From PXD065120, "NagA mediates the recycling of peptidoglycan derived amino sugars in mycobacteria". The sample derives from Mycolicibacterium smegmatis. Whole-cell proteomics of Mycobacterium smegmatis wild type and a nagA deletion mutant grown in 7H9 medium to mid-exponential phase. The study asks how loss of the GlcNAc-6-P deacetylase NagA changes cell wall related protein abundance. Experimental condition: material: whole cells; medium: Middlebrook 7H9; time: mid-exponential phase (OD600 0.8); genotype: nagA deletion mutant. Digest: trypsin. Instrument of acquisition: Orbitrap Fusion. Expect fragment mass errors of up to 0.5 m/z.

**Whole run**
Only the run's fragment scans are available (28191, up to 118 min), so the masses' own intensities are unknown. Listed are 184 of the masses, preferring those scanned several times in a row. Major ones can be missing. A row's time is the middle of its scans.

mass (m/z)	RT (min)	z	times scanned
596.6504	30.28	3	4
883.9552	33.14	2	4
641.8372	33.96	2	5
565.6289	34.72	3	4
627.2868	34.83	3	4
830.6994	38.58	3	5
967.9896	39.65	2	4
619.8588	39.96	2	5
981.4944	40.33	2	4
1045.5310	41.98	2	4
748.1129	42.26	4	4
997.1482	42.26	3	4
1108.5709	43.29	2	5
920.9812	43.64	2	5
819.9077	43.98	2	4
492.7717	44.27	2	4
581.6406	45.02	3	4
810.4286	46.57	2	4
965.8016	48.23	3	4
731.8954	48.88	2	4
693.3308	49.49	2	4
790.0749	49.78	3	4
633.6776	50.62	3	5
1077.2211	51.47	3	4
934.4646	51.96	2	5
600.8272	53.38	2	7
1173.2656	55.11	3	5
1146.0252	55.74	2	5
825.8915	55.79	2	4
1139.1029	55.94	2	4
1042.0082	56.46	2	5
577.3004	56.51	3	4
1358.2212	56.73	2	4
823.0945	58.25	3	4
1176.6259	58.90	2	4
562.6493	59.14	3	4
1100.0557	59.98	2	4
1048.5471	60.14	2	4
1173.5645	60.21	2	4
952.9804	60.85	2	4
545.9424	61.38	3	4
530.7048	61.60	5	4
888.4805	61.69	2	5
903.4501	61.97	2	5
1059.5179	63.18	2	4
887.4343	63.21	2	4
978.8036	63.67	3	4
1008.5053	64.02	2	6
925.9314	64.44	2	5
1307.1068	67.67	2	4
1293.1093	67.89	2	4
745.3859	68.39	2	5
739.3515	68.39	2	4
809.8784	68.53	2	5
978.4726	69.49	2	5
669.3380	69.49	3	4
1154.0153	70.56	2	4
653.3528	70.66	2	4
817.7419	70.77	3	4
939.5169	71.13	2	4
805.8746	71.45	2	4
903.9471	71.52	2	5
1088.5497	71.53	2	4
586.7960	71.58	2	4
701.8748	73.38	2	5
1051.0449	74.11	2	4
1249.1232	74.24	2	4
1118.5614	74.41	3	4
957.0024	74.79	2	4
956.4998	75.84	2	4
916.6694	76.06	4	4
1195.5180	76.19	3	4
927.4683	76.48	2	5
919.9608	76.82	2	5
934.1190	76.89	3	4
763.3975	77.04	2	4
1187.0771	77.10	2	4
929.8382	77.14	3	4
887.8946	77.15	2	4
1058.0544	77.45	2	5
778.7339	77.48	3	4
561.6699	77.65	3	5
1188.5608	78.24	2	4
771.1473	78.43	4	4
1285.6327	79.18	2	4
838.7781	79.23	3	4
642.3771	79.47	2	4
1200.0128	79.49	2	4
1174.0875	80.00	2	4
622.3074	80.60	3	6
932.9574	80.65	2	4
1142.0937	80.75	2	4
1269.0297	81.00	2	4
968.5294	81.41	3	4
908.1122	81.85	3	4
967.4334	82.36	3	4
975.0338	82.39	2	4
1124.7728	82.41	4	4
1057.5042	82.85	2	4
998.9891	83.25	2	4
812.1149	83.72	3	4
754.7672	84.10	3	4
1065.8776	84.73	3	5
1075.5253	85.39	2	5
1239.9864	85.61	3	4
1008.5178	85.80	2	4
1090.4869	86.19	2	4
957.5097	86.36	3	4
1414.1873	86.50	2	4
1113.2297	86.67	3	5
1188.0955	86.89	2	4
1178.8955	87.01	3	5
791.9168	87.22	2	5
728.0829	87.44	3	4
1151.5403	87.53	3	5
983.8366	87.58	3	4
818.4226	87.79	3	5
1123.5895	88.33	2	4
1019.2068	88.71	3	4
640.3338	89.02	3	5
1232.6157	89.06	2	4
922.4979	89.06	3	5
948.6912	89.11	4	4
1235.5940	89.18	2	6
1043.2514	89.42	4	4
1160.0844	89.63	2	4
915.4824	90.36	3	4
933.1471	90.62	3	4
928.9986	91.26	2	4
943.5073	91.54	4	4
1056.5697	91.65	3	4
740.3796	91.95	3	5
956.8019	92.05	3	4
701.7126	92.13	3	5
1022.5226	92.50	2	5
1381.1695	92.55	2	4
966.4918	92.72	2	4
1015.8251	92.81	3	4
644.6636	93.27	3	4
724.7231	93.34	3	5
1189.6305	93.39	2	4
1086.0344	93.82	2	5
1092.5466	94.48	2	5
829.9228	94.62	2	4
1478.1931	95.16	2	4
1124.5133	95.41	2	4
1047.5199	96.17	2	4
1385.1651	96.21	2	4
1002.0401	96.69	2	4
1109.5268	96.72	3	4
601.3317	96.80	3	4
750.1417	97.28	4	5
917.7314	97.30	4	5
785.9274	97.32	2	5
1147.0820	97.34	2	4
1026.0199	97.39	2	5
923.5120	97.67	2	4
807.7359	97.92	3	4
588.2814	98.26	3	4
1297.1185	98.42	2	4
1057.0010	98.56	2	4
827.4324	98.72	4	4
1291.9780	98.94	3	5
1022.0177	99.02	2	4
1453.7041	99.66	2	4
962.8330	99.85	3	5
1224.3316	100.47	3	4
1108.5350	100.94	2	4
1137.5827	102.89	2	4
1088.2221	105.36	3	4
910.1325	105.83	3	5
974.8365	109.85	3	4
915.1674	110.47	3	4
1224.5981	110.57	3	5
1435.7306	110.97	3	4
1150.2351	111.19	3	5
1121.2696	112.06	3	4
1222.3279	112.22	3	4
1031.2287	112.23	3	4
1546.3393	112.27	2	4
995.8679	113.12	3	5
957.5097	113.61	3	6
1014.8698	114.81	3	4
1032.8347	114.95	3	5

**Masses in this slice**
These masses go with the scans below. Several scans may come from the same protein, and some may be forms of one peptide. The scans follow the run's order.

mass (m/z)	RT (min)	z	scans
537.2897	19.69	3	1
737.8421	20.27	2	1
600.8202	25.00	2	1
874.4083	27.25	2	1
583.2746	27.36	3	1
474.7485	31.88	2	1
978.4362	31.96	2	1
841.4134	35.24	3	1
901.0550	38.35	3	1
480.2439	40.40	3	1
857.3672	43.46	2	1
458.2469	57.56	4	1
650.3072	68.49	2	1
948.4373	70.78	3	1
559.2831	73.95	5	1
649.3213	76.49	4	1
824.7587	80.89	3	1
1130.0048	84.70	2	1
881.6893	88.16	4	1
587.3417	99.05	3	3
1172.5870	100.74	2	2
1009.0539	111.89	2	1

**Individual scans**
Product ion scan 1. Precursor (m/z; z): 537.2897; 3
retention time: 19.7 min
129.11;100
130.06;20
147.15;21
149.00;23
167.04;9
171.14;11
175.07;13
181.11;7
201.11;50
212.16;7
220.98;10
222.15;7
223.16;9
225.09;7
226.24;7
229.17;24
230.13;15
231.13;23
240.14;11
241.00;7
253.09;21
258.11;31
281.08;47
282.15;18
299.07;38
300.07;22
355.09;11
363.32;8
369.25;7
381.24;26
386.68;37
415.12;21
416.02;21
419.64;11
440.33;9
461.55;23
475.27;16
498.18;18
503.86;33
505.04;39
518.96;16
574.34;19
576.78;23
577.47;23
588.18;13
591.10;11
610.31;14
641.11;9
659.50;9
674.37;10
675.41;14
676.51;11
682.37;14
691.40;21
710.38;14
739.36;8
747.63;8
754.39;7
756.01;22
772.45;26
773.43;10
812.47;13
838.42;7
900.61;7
Match: VETKHDKPTVAEQK (99%)
Fragment annotation:
129.11: y1-18
147.15: y1
201.11: a2
229.17: b2
386.68: y7^2+
419.64: b7^2+
461.55: y12^3+
475.27: y4
518.96: b9^2+
574.34: y5
576.78: y10^2+
641.11: y11^2+
659.50: b12-18^2+
675.41: y6
682.37: a6 or y12-18^2+
691.40: y12^2+
710.38: b6
754.39: y7-18
756.01: y13^2+
772.45: y7
773.43: y7 isotope
838.42: b7
900.61: y8

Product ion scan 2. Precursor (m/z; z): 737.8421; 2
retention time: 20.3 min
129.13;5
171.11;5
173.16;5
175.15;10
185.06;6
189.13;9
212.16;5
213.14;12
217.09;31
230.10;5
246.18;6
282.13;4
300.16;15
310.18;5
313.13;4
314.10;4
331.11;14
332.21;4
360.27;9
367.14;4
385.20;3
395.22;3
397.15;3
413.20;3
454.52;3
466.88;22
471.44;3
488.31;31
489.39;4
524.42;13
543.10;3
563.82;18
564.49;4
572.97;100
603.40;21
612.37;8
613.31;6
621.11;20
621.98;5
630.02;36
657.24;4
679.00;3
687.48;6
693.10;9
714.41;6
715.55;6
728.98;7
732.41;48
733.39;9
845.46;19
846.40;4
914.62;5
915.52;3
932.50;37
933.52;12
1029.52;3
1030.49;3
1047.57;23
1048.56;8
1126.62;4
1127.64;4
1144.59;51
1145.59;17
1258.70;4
Match: TDNPDSIEDKNAR (99%)
Fragment annotation:
175.15: y1
189.13: a2
217.09: b2
246.18: y2
313.13: b3-18
331.11: b3
360.27: y3
466.88: y8^2+
488.31: y4
489.39: y4 isotope
524.42: y9^2+
543.10: b5
563.82: y10-18^2+
572.97: y10^2+
603.40: y5
612.37: b6-18
621.11: y11-18^2+
630.02: y11^2+
687.48: y12^2+
714.41: y6-18
728.98: prec-18^2+
732.41: y6
733.39: y6 isotope
845.46: y7
846.40: y7 isotope
914.62: y8-18
932.50: y8
933.52: y8 isotope
1029.52: y9-18
1047.57: y9
1048.56: y9 isotope
1126.62: y10-18
1127.64: y10-17
1144.59: y10
1145.59: y10 isotope
1258.70: y11

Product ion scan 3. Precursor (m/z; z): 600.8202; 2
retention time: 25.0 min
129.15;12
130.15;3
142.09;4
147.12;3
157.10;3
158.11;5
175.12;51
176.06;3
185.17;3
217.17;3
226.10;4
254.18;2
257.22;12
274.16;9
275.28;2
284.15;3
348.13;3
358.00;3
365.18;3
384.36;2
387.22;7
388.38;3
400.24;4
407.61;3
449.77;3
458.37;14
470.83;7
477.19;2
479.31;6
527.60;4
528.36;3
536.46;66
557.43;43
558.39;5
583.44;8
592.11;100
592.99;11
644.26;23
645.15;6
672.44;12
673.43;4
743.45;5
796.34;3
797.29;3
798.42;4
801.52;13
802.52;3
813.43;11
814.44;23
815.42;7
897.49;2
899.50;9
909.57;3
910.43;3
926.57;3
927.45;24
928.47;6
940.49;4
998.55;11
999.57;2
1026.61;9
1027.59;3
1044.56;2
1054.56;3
Match: ENREDVAIVR (99%)
Fragment annotation:
157.10: y1-18
158.11: y1-17
175.12: y1
226.10: b2-18
257.22: y2-17
274.16: y2
387.22: y3
400.24: b3
458.37: y4
479.31: y8^2+
536.46: y9^2+
557.43: y5
558.39: y5 isotope
592.11: prec-18^2+
644.26: b5
645.15: b5 isotope
672.44: y6
673.43: y6 isotope
743.45: b6
796.34: b7-18
797.29: b7-17
801.52: y7
802.52: y7 isotope
814.44: b7
815.42: b7 isotope
899.50: a8
909.57: b8-18
927.45: b8
928.47: b8 isotope
940.49: y8-17
998.55: a9
1026.61: b9
1027.59: b9 isotope
1054.56: y9-17

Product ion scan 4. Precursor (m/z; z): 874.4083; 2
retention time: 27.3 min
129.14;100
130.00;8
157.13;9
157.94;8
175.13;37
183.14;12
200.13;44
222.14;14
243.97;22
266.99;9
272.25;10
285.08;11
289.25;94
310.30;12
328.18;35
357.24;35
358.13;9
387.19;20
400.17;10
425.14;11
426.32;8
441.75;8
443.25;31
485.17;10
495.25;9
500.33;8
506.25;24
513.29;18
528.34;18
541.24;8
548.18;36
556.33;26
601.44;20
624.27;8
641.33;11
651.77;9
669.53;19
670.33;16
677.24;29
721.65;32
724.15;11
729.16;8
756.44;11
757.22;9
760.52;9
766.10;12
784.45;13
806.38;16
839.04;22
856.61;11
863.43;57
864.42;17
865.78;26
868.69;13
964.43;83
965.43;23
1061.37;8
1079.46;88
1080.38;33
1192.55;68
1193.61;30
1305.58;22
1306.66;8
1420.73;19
Match: AKQDLLDTGEEGSDNR (99%)
Fragment annotation:
157.13: y1-18
175.13: y1
183.14: b2-17
200.13: b2
272.25: y2-17
289.25: y2
310.30: b3-18
328.18: b3
387.19: y3-17
425.14: b4-18
443.25: b4
528.34: a5
548.18: y5
556.33: b5
641.33: a6
669.53: b6
677.24: y6
756.44: a7
784.45: b7
806.38: y7
839.04: y15^2+
863.43: y8
864.42: y8 isotope
964.43: y9
965.43: y9 isotope
1079.46: y10
1080.38: y10 isotope
1192.55: y11
1193.61: y11 isotope
1305.58: y12
1306.66: y12 isotope
1420.73: y13

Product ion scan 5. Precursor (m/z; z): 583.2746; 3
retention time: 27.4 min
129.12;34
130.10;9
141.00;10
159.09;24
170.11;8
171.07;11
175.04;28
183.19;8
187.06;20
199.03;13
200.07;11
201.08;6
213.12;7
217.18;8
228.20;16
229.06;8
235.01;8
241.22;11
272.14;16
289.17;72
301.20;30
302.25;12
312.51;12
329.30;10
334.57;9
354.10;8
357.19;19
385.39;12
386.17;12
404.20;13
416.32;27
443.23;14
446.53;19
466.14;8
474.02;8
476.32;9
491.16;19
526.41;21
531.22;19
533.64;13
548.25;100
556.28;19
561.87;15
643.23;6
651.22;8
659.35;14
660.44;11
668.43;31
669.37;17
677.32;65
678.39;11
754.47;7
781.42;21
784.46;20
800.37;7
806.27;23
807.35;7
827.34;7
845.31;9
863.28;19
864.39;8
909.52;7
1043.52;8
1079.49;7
The same neutral mass as scan 4, at another charge and at about the same time. Shared peaks include scan 4's b7, y1, y2, y5, y6, y7, y8 and y10.
Match: AKQDLLDTGEEGSDNR (99%)
Fragment annotation:
175.04: y1
183.19: b2-17
272.14: y2-17
289.17: y2
404.20: y3
443.23: b4 or b8^2+
491.16: y4
531.22: y5-17 or y10-18^2+
548.25: y5
556.28: b5
677.32: y6
678.39: y6 isotope
784.46: b7
806.27: y7
807.35: y7 isotope
845.31: y8-18
863.28: y8
864.39: y8 isotope
1079.49: y10

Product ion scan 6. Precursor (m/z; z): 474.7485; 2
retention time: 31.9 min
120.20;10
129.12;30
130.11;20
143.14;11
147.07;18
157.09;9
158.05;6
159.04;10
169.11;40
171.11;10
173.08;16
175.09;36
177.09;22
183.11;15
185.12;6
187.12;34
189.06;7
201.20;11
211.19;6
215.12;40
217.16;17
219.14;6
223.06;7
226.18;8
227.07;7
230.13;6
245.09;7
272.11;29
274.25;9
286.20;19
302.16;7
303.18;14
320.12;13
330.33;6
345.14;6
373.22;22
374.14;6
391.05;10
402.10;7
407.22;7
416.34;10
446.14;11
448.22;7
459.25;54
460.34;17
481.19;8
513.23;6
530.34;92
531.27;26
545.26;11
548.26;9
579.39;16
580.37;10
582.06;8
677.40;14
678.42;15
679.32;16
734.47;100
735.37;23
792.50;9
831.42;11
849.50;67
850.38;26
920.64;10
Match: VDGFAGVQR (99%)
Fragment annotation:
120.20: F immonium
157.09: y1-18
175.09: y1
187.12: a2
215.12: b2
230.13: y4^2+
272.11: b3
286.20: y2-17
303.18: y2
459.25: y4
460.34: y4 isotope
513.23: y5-17
530.34: y5
531.27: y5 isotope
677.40: y6
734.47: y7
735.37: y7 isotope
831.42: y8-18
849.50: y8
850.38: y8 isotope

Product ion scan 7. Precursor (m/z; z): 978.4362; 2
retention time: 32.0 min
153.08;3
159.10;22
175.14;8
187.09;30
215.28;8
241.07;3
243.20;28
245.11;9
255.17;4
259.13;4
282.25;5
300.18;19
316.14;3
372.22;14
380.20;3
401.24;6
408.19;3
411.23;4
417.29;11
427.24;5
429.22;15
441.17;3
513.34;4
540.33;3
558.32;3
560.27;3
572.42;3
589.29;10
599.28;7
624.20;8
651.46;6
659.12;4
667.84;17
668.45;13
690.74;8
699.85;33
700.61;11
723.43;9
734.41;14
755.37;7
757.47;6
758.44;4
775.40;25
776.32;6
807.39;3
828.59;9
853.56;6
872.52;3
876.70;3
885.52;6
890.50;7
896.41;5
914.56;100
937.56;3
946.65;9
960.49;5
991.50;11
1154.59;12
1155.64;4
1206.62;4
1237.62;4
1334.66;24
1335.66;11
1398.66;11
Match: SVLEEPM[+15.9949]YTDGEGDRNK (99%)
Fragment annotation:
159.10: a2
187.09: b2
243.20: y2-18
282.25: b3-18
300.18: b3
401.24: a4
411.23: b4-18
417.29: y3
429.22: b4
540.33: b5-18
558.32: b5
589.29: y5
651.46: y11^2+
699.85: y12^2+
755.37: y13-18^2+
757.47: y7-18
775.40: y7
776.32: y7 isotope
872.52: y8-18
885.52: y15^2+
890.50: y8
991.50: y9
1154.59: y10
1155.64: y10 isotope
1398.66: y12

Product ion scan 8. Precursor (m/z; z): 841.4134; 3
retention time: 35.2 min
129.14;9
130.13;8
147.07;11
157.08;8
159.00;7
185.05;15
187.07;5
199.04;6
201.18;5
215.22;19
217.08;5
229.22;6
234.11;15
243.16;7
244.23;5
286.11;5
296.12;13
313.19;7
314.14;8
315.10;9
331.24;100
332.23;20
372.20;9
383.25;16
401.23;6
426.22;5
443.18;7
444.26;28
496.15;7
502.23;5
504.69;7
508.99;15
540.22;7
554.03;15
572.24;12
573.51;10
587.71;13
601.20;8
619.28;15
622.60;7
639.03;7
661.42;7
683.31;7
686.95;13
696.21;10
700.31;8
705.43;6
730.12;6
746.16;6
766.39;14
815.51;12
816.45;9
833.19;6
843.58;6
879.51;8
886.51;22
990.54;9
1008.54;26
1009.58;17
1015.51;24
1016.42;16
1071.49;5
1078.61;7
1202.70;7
Match: ELEKHEIEPSESVEADQQIPSK (99%)
Fragment annotation:
129.14: y1-18
147.07: y1
215.22: a2
217.08: y2-17
234.11: y2
243.16: b2
313.19: y3-18
314.14: y3-17
331.24: y3
372.20: b3
426.22: y4-18
444.26: y4
504.69: b8^2+
572.24: y5
619.28: b5-18
661.42: b11^2+
683.31: y6-17
766.39: b6
815.51: y7
879.51: b7
886.51: y8
990.54: b8-18
1008.54: b8
1009.58: b8 isotope
1015.51: y9
1016.42: y9 isotope

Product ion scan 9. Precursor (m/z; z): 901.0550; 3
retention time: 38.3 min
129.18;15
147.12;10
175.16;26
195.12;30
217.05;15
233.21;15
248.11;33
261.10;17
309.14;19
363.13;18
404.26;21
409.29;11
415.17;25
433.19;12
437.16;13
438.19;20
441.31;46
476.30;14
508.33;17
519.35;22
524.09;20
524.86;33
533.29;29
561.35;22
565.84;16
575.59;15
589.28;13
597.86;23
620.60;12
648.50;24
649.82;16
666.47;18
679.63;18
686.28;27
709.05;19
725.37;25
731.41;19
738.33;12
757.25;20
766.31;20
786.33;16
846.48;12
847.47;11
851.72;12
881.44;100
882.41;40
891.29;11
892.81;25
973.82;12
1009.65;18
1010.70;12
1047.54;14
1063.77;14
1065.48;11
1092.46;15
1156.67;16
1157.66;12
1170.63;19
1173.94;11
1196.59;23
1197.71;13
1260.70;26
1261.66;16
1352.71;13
Match: GHNEGDDPSM[+15.9949]TQPYM[+15.9949]YDVIDTKR (99%)
Fragment annotation:
175.16: y1
195.12: b2
248.11: b5^2+
309.14: b3
363.13: b7^2+
404.26: y3
438.19: b4
519.35: y4
709.05: y11^2+
725.37: b7
731.41: y6
846.48: y7
891.29: b9-18
1009.65: y8
1010.70: y8 isotope
1156.67: y9
1157.66: y9 isotope

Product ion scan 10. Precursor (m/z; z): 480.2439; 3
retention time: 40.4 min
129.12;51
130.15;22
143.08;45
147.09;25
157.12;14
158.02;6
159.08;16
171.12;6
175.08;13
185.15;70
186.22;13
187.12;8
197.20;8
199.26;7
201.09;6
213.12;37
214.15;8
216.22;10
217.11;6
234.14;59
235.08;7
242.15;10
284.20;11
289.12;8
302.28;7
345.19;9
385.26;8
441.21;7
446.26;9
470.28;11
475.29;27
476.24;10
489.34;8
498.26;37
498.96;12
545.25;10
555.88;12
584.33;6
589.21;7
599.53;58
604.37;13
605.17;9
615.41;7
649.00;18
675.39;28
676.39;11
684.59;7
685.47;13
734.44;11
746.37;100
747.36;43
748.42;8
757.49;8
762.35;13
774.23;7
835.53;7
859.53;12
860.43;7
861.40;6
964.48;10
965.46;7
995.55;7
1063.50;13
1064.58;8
Match: AAVSDIRDFTESK (99%)
Fragment annotation:
129.12: y1-18
143.08: b2
147.09: y1
216.22: y2-18
234.14: y2
242.15: b3
345.19: y3-18
446.26: y4-18
489.34: y8-18^2+
498.26: y8^2+
555.88: y9^2+
599.53: y10^2+
649.00: y11^2+
675.39: y12-18^2+
684.59: y12^2+
995.55: y8

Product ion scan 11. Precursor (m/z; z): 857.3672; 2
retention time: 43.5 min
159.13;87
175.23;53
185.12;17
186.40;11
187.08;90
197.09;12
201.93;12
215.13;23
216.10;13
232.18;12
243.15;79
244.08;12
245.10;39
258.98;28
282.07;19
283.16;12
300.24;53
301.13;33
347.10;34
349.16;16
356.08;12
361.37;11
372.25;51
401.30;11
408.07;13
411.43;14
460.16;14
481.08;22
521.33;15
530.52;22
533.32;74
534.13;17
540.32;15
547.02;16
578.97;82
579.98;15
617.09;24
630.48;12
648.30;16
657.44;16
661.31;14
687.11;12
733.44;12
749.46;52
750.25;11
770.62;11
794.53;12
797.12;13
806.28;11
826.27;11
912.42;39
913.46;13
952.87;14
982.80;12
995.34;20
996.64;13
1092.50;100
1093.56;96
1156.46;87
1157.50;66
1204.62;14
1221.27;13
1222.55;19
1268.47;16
Relative to scan 7, this peptide measures about 242.14 Da lighter. The peaks in common include that scan's b2 and b3. Moved by the same mass: that scan's y3 to 175.23 (y1 here), y5 to 347.10 (y3 here), y7 to 533.32 (y5 here), y8 to 648.30 (y6 here), y9 to 749.46 (y7 here).
Match: SVLEEPM[+15.9949]YTDGEGDR (99%)
Fragment annotation:
159.13: a2
175.23: y1
187.08: b2
300.24: b3
347.10: y3
401.30: a4
411.43: b4-18
530.52: y9^2+ or a5
533.32: y5
534.13: y5 isotope
540.32: b5-18
578.97: y10^2+
648.30: y6
749.46: y7
912.42: y8
913.46: y8 isotope
1156.46: y10
1157.50: y10 isotope
1268.47: y11-17

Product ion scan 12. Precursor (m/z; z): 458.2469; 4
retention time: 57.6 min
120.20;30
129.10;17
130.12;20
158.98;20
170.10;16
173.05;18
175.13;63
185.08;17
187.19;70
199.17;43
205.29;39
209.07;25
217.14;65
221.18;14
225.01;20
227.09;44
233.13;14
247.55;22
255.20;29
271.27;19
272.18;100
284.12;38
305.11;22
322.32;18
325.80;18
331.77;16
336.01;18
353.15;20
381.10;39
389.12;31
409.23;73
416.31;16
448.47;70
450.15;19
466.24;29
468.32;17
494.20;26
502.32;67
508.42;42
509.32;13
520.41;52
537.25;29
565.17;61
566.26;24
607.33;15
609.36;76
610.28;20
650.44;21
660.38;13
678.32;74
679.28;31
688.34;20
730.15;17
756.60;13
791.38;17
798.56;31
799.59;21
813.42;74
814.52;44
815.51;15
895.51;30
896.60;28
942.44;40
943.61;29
Match: IGDAHLALPEGFTVHPR (99%)
Fragment annotation:
120.20: F immonium
175.13: y1
205.29: y3^2+
247.55: b5^2+
272.18: y2
409.23: y3
466.24: a5
494.20: b5
508.42: y4
520.41: y9^2+
607.33: b6
609.36: y5
610.28: y5 isotope
678.32: b7
679.28: b7 isotope
791.38: b8
813.42: y7
814.52: y7 isotope
942.44: y8
943.61: y8 isotope

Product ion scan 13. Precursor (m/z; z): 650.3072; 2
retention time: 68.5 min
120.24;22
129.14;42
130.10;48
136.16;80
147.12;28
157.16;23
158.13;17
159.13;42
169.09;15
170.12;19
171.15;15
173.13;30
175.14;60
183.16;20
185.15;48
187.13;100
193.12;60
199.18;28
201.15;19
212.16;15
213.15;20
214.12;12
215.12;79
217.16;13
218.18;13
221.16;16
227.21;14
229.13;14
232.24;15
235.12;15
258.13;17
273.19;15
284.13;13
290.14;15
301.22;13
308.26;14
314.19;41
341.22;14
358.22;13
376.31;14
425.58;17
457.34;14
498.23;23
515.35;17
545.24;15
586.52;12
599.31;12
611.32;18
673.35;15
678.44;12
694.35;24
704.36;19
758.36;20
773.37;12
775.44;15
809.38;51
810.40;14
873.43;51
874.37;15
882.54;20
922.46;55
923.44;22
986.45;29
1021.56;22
Match: DVVIDM[+15.9949]LC[+57.0215]YR (99%)
Fragment annotation:
136.16: Y immonium
157.16: y1-18
175.14: y1
187.13: a2
215.12: b2
314.19: b3
498.23: y3
611.32: y4
758.36: y5
873.43: y6
874.37: y6 isotope
986.45: y7

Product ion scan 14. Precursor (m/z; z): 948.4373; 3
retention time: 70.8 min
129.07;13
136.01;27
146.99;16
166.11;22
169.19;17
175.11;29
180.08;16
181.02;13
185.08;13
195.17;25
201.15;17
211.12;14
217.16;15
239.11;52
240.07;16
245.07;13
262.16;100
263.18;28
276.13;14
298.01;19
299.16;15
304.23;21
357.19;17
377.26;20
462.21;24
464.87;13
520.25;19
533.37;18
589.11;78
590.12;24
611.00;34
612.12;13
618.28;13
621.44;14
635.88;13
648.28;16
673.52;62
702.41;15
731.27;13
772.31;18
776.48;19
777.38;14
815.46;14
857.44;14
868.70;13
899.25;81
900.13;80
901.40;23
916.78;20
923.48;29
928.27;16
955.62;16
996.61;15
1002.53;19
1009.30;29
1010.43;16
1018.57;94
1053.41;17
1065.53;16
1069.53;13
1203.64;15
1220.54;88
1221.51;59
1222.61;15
Match: LM[+15.9949]QGQGAIIGAGAM[+15.9949]EYPAEFQGASEER (90%)
Fragment annotation:
136.01: Y immonium
175.11: y1
217.16: y3^2+
304.23: y2
462.21: y8^2+
520.25: y4
611.00: y11^2+
648.28: y6
702.41: b7
776.48: y7
815.46: b8
923.48: y8
1220.54: y11
1221.51: y11 isotope

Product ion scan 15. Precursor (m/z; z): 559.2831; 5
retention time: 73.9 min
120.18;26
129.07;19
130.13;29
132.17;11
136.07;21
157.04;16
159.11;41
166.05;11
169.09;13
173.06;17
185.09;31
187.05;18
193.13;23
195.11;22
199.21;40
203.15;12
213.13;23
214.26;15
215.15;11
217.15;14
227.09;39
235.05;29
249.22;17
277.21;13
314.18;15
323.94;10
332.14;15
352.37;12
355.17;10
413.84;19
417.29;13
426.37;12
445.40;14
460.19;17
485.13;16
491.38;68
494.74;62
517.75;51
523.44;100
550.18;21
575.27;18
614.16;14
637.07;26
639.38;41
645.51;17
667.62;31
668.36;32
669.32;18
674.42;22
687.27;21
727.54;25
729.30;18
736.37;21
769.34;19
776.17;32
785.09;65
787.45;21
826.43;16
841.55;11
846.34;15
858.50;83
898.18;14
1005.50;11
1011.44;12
Match: WGQLSDVVLLLPHGHEGQGPDHTSGR (99%)
Fragment annotation:
157.04: y1-18
159.11: W immonium
355.17: b3-17
413.84: y8^2+
485.13: b4
491.38: y14^3+
639.38: y12^2+
667.62: y13^2+
687.27: b6
736.37: y14^2+
769.34: y7
785.09: y15^2+
826.43: y8
841.55: y16^2+
898.18: y17^2+
1011.44: y10

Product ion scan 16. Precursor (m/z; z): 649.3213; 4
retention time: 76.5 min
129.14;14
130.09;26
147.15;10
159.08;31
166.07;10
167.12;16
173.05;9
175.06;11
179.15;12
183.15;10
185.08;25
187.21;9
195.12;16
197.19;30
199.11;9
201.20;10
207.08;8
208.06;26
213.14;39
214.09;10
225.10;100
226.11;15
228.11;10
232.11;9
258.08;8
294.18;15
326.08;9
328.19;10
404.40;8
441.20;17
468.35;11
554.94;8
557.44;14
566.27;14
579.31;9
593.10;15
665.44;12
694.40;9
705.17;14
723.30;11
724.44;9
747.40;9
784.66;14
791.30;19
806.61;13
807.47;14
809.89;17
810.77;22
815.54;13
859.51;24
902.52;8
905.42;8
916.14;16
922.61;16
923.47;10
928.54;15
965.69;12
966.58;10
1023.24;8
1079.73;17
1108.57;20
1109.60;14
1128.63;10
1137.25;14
Match: SHPDLDVNSHGLTLWDLDREFK (99%)
Fragment annotation:
129.14: y1-18
130.09: y1-17
147.15: y1
159.08: W immonium
197.19: a2
207.08: b2-18
225.10: b2
294.18: y2
404.40: y6^2+
554.94: y8^2+
579.31: y4
665.44: b6
694.40: y5
807.47: y6
815.54: y13^2+
905.42: y7-17
916.14: y15^2+
922.61: y7
923.47: y7 isotope
965.69: y16^2+
1023.24: y17^2+
1079.73: y18^2+
1108.57: y8
1109.60: y8 isotope
1137.25: y19^2+

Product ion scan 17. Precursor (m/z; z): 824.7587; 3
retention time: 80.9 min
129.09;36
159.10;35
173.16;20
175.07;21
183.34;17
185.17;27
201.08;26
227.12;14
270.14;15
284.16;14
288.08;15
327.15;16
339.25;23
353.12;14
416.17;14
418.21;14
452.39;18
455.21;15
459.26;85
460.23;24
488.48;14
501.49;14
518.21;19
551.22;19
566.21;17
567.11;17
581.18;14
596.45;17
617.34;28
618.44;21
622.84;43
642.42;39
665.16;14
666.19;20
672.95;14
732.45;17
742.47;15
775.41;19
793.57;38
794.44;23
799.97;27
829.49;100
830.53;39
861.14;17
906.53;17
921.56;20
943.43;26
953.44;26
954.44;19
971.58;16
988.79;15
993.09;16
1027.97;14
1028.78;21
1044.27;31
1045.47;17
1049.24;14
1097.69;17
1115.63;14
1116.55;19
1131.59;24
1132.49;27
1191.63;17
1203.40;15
Match: KTGEEFTPLQLLATNPDGTPTGGK (90%)
Fragment annotation:
129.09: y1-18
270.14: b3-17
416.17: b4
459.26: y5
460.23: y5 isotope
566.21: b10^2+
617.34: y7
622.84: b11^2+
732.45: y8
775.41: b7-18
793.57: b7
794.44: b7 isotope
829.49: y9
830.53: y9 isotope
943.43: y10
1097.69: b21-18^2+
1115.63: y12
1131.59: b10

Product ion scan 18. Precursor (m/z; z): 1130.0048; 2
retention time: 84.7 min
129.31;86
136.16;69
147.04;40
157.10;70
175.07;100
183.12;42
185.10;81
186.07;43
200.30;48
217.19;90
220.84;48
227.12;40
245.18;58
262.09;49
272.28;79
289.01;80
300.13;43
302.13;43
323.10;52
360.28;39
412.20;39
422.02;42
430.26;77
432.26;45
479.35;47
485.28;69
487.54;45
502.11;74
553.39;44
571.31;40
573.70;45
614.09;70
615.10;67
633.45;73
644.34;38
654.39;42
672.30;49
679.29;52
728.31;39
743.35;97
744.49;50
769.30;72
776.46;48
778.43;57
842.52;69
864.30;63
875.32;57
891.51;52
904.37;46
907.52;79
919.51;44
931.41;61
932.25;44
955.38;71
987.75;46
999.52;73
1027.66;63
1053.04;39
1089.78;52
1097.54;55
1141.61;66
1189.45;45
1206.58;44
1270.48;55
Match: SSSPSPFGQNEWLVEEM[+15.9949]YR (99%)
Fragment annotation:
136.16: Y immonium
147.04: a2
157.10: b2-18 or y1-18
175.07: y1 or b2
262.09: b3
485.28: y3
614.09: y4
672.30: b7-18
743.35: y5
744.49: y5 isotope
842.52: y6
875.32: b9
907.52: y14^2+
955.38: y7
999.52: y16^2+
1141.61: y8
1270.48: y9

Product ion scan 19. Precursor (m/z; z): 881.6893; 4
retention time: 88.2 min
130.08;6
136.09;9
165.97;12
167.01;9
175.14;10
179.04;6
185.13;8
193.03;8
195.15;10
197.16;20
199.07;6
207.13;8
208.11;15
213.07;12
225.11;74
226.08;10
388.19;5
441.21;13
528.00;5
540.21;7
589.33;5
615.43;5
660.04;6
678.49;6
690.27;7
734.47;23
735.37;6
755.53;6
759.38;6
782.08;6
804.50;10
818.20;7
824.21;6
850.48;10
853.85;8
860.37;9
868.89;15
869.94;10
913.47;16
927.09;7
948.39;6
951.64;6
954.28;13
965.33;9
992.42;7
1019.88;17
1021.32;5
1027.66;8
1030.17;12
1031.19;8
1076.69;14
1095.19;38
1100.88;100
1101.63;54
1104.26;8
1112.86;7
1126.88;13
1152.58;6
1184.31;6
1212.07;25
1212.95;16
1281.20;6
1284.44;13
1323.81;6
Relative to scan 16, the neutral mass is about 929.47 Da heavier. The peaks in common include scan 16's b2. Moved by the same mass, divided by the ion's charge: scan 16's y1 to 1076.69 (y10 here), y6^2+ to 868.89 (y15^2+ here), y8^2+ to 1019.88 (y17^2+ here).
Match: SHPDLDVNSHGLTLWDLDREFKVDGFAGVQR (90%)
Fragment annotation:
175.14: y1
197.16: a2
207.13: b2-18
225.11: b2
441.21: y4-18
734.47: y7
735.37: y7 isotope
850.48: a8
860.37: b8-18 or y15-18^2+
868.89: y15^2+
954.28: y25^3+
965.33: b9
992.42: y26^3+
1019.88: y17^2+
1030.17: y27^3+
1076.69: y10
1100.88: y29^3+
1126.88: y19^2+
1212.07: y21^2+
1323.81: y23^2+

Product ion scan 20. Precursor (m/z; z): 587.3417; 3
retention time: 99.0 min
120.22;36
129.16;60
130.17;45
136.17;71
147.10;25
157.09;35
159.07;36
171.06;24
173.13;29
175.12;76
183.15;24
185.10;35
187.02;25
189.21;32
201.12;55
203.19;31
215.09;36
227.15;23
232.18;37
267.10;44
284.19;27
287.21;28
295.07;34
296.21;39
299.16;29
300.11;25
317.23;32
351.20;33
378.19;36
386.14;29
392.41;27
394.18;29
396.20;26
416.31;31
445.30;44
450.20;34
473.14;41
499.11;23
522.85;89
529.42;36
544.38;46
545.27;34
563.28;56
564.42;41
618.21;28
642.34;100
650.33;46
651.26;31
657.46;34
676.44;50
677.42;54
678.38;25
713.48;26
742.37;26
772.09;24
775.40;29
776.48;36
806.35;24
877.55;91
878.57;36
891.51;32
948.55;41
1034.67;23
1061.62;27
Match: ISFTHLLGYAIVQAVK (99%)
Fragment annotation:
120.22: F immonium
129.16: y1-18
136.17: Y immonium
147.10: y1
173.13: a2
183.15: b2-18
201.12: b2
299.16: y3-18
317.23: y3
445.30: y4
544.38: y5
657.46: y6
713.48: b13-18^2+
891.51: y8
948.55: y9
1061.62: y10

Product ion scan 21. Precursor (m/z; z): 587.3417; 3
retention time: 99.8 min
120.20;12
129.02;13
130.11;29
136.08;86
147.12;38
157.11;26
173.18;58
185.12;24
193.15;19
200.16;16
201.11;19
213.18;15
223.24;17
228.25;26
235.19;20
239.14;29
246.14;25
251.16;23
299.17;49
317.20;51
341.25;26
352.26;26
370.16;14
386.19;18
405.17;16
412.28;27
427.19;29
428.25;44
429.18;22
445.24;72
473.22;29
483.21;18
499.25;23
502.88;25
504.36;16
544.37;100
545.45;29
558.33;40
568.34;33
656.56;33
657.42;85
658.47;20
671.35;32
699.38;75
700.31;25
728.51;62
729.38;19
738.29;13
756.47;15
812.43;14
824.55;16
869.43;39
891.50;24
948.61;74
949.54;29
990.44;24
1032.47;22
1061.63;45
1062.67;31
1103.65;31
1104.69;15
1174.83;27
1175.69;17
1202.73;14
Same precursor as scan 20. Shared peaks include that scan's y1, y3, y4, y5, y6, y8, y9 and y10.
Match: ISFTHLLGYAIVQAVK (99%)
Fragment annotation:
120.20: F immonium
129.02: y1-18
130.11: y1-17
136.08: Y immonium
147.12: y1
173.18: a2
201.11: b2
223.24: y4^2+
246.14: y2
299.17: y3-18
317.20: y3
428.25: y4-17
445.24: y4
544.37: y5
545.45: y5 isotope
558.33: a5
656.56: y12^2+
657.42: y6
699.38: b6
700.31: b6 isotope
728.51: y7
729.38: y7 isotope
812.43: b7
869.43: b8
891.50: y8
948.61: y9
949.54: y9 isotope
1032.47: b9
1061.63: y10
1062.67: y10 isotope
1103.65: b10
1104.69: b10 isotope
1174.83: y11
1175.69: y11 isotope

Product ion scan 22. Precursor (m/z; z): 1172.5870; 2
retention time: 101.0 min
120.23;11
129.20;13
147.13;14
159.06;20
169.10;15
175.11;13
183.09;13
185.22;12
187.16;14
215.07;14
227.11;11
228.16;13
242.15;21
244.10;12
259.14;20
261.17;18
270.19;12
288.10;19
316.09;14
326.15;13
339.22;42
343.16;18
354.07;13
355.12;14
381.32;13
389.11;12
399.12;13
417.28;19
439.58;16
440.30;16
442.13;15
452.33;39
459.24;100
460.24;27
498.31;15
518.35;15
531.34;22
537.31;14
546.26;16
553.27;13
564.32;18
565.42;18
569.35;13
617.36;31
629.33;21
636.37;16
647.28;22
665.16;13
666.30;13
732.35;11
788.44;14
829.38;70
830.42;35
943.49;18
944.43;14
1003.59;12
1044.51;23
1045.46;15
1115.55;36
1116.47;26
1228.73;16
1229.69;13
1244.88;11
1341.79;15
Against scan 17, the neutral mass is about 128.09 Da lighter. Shared peaks include that scan's y5, y7, y8, y9, y10 and y12. Shifted by that mass: that scan's b4 to 288.10 (b3 here), b7 to 665.16 (b6 here), b10 to 1003.59 (b9 here).
Match: TGEEFTPLQLLATNPDGTPTGGK (99%)
Fragment annotation:
120.23: F immonium
129.20: y1-18
147.13: y1
159.06: b2
187.16: y2-17
244.10: y3-17
261.17: y3
270.19: b3-18
288.10: b3
389.11: a4
399.12: b4-18
417.28: b4
459.24: y5
460.24: y5 isotope
546.26: b5-18
564.32: b5
617.36: y7
647.28: b6-18
665.16: b6
732.35: y8
829.38: y9
830.42: y9 isotope
943.49: y10
1003.59: b9
1044.51: y11
1045.46: y11 isotope
1115.55: y12
1116.47: y12 isotope
1228.73: y13
1341.79: y14

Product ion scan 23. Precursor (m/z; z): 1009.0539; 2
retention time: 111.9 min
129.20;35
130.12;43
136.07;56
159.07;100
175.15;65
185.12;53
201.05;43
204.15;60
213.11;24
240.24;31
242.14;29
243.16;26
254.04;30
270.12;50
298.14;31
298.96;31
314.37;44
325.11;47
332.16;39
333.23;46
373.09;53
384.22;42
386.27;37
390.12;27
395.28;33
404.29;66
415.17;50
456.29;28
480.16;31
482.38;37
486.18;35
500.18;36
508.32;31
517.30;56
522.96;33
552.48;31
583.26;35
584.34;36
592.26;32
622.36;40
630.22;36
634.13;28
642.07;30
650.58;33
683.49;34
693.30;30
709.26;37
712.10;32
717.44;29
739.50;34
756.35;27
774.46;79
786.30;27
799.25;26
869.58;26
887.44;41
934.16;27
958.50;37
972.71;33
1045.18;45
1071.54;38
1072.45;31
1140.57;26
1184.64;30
Match: IDWAFAELLALGSLIAEGK (99%)
Fragment annotation:
159.07: W immonium
201.05: a2
204.15: y2
333.23: y3
404.29: y4
415.17: b3
486.18: b4
517.30: y5
717.44: y7
756.35: y8-18
774.46: y8
869.58: y9-18
887.44: y9
958.50: y10
1071.54: y11
1072.45: y11 isotope
1184.64: y12

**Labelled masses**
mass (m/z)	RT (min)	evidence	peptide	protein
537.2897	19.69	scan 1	VETKHDKPTVAEQK	kgd
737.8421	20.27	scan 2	TDNPDSIEDKNAR	kgd
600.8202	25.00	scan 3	ENREDVAIVR	kgd
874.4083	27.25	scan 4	AKQDLLDTGEEGSDNR	kgd
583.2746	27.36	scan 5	AKQDLLDTGEEGSDNR	kgd
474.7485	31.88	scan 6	VDGFAGVQR	kgd
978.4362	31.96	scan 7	SVLEEPM[+15.9949]YTDGEGDRNK	kgd
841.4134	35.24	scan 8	ELEKHEIEPSESVEADQQIPSK	kgd
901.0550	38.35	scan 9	GHNEGDDPSM[+15.9949]TQPYM[+15.9949]YDVIDTKR	kgd
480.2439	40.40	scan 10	AAVSDIRDFTESK	kgd
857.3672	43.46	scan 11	SVLEEPM[+15.9949]YTDGEGDR	kgd
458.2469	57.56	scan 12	IGDAHLALPEGFTVHPR	kgd
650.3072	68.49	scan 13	DVVIDM[+15.9949]LC[+57.0215]YR	kgd
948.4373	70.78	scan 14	LM[+15.9949]QGQGAIIGAGAM[+15.9949]EYPAEFQGASEER	kgd
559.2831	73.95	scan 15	WGQLSDVVLLLPHGHEGQGPDHTSGR	kgd
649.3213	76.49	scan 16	SHPDLDVNSHGLTLWDLDREFK	kgd
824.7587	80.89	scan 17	KTGEEFTPLQLLATNPDGTPTGGK	kgd
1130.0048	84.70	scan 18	SSSPSPFGQNEWLVEEM[+15.9949]YR	kgd
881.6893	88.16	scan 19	SHPDLDVNSHGLTLWDLDREFKVDGFAGVQR	kgd
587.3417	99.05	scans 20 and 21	ISFTHLLGYAIVQAVK	kgd
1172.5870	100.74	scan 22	TGEEFTPLQLLATNPDGTPTGGK	kgd
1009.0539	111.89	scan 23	IDWAFAELLALGSLIAEGK	kgd

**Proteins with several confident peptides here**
- Scans 1, 2, 3, 4, 5, 6, 7, 8, 9, 10, 11, 12, 13, 14, 15, 16, 17, 18, 19, 20, 21, 22 and 23: 21 peptides of Multifunctional 2-oxoglutarate metabolism enzyme (kgd, A0R2B1). These scans cover residues 2-20, 155-170, 270-296, 357-369, 399-429, 467-480, 619-634, 734-743, 746-768, 809-830, 843-859, 876-894, 919-942, 999-1024, 1077-1089, 1092-1108 and 1130-1139 of its 1227 residues.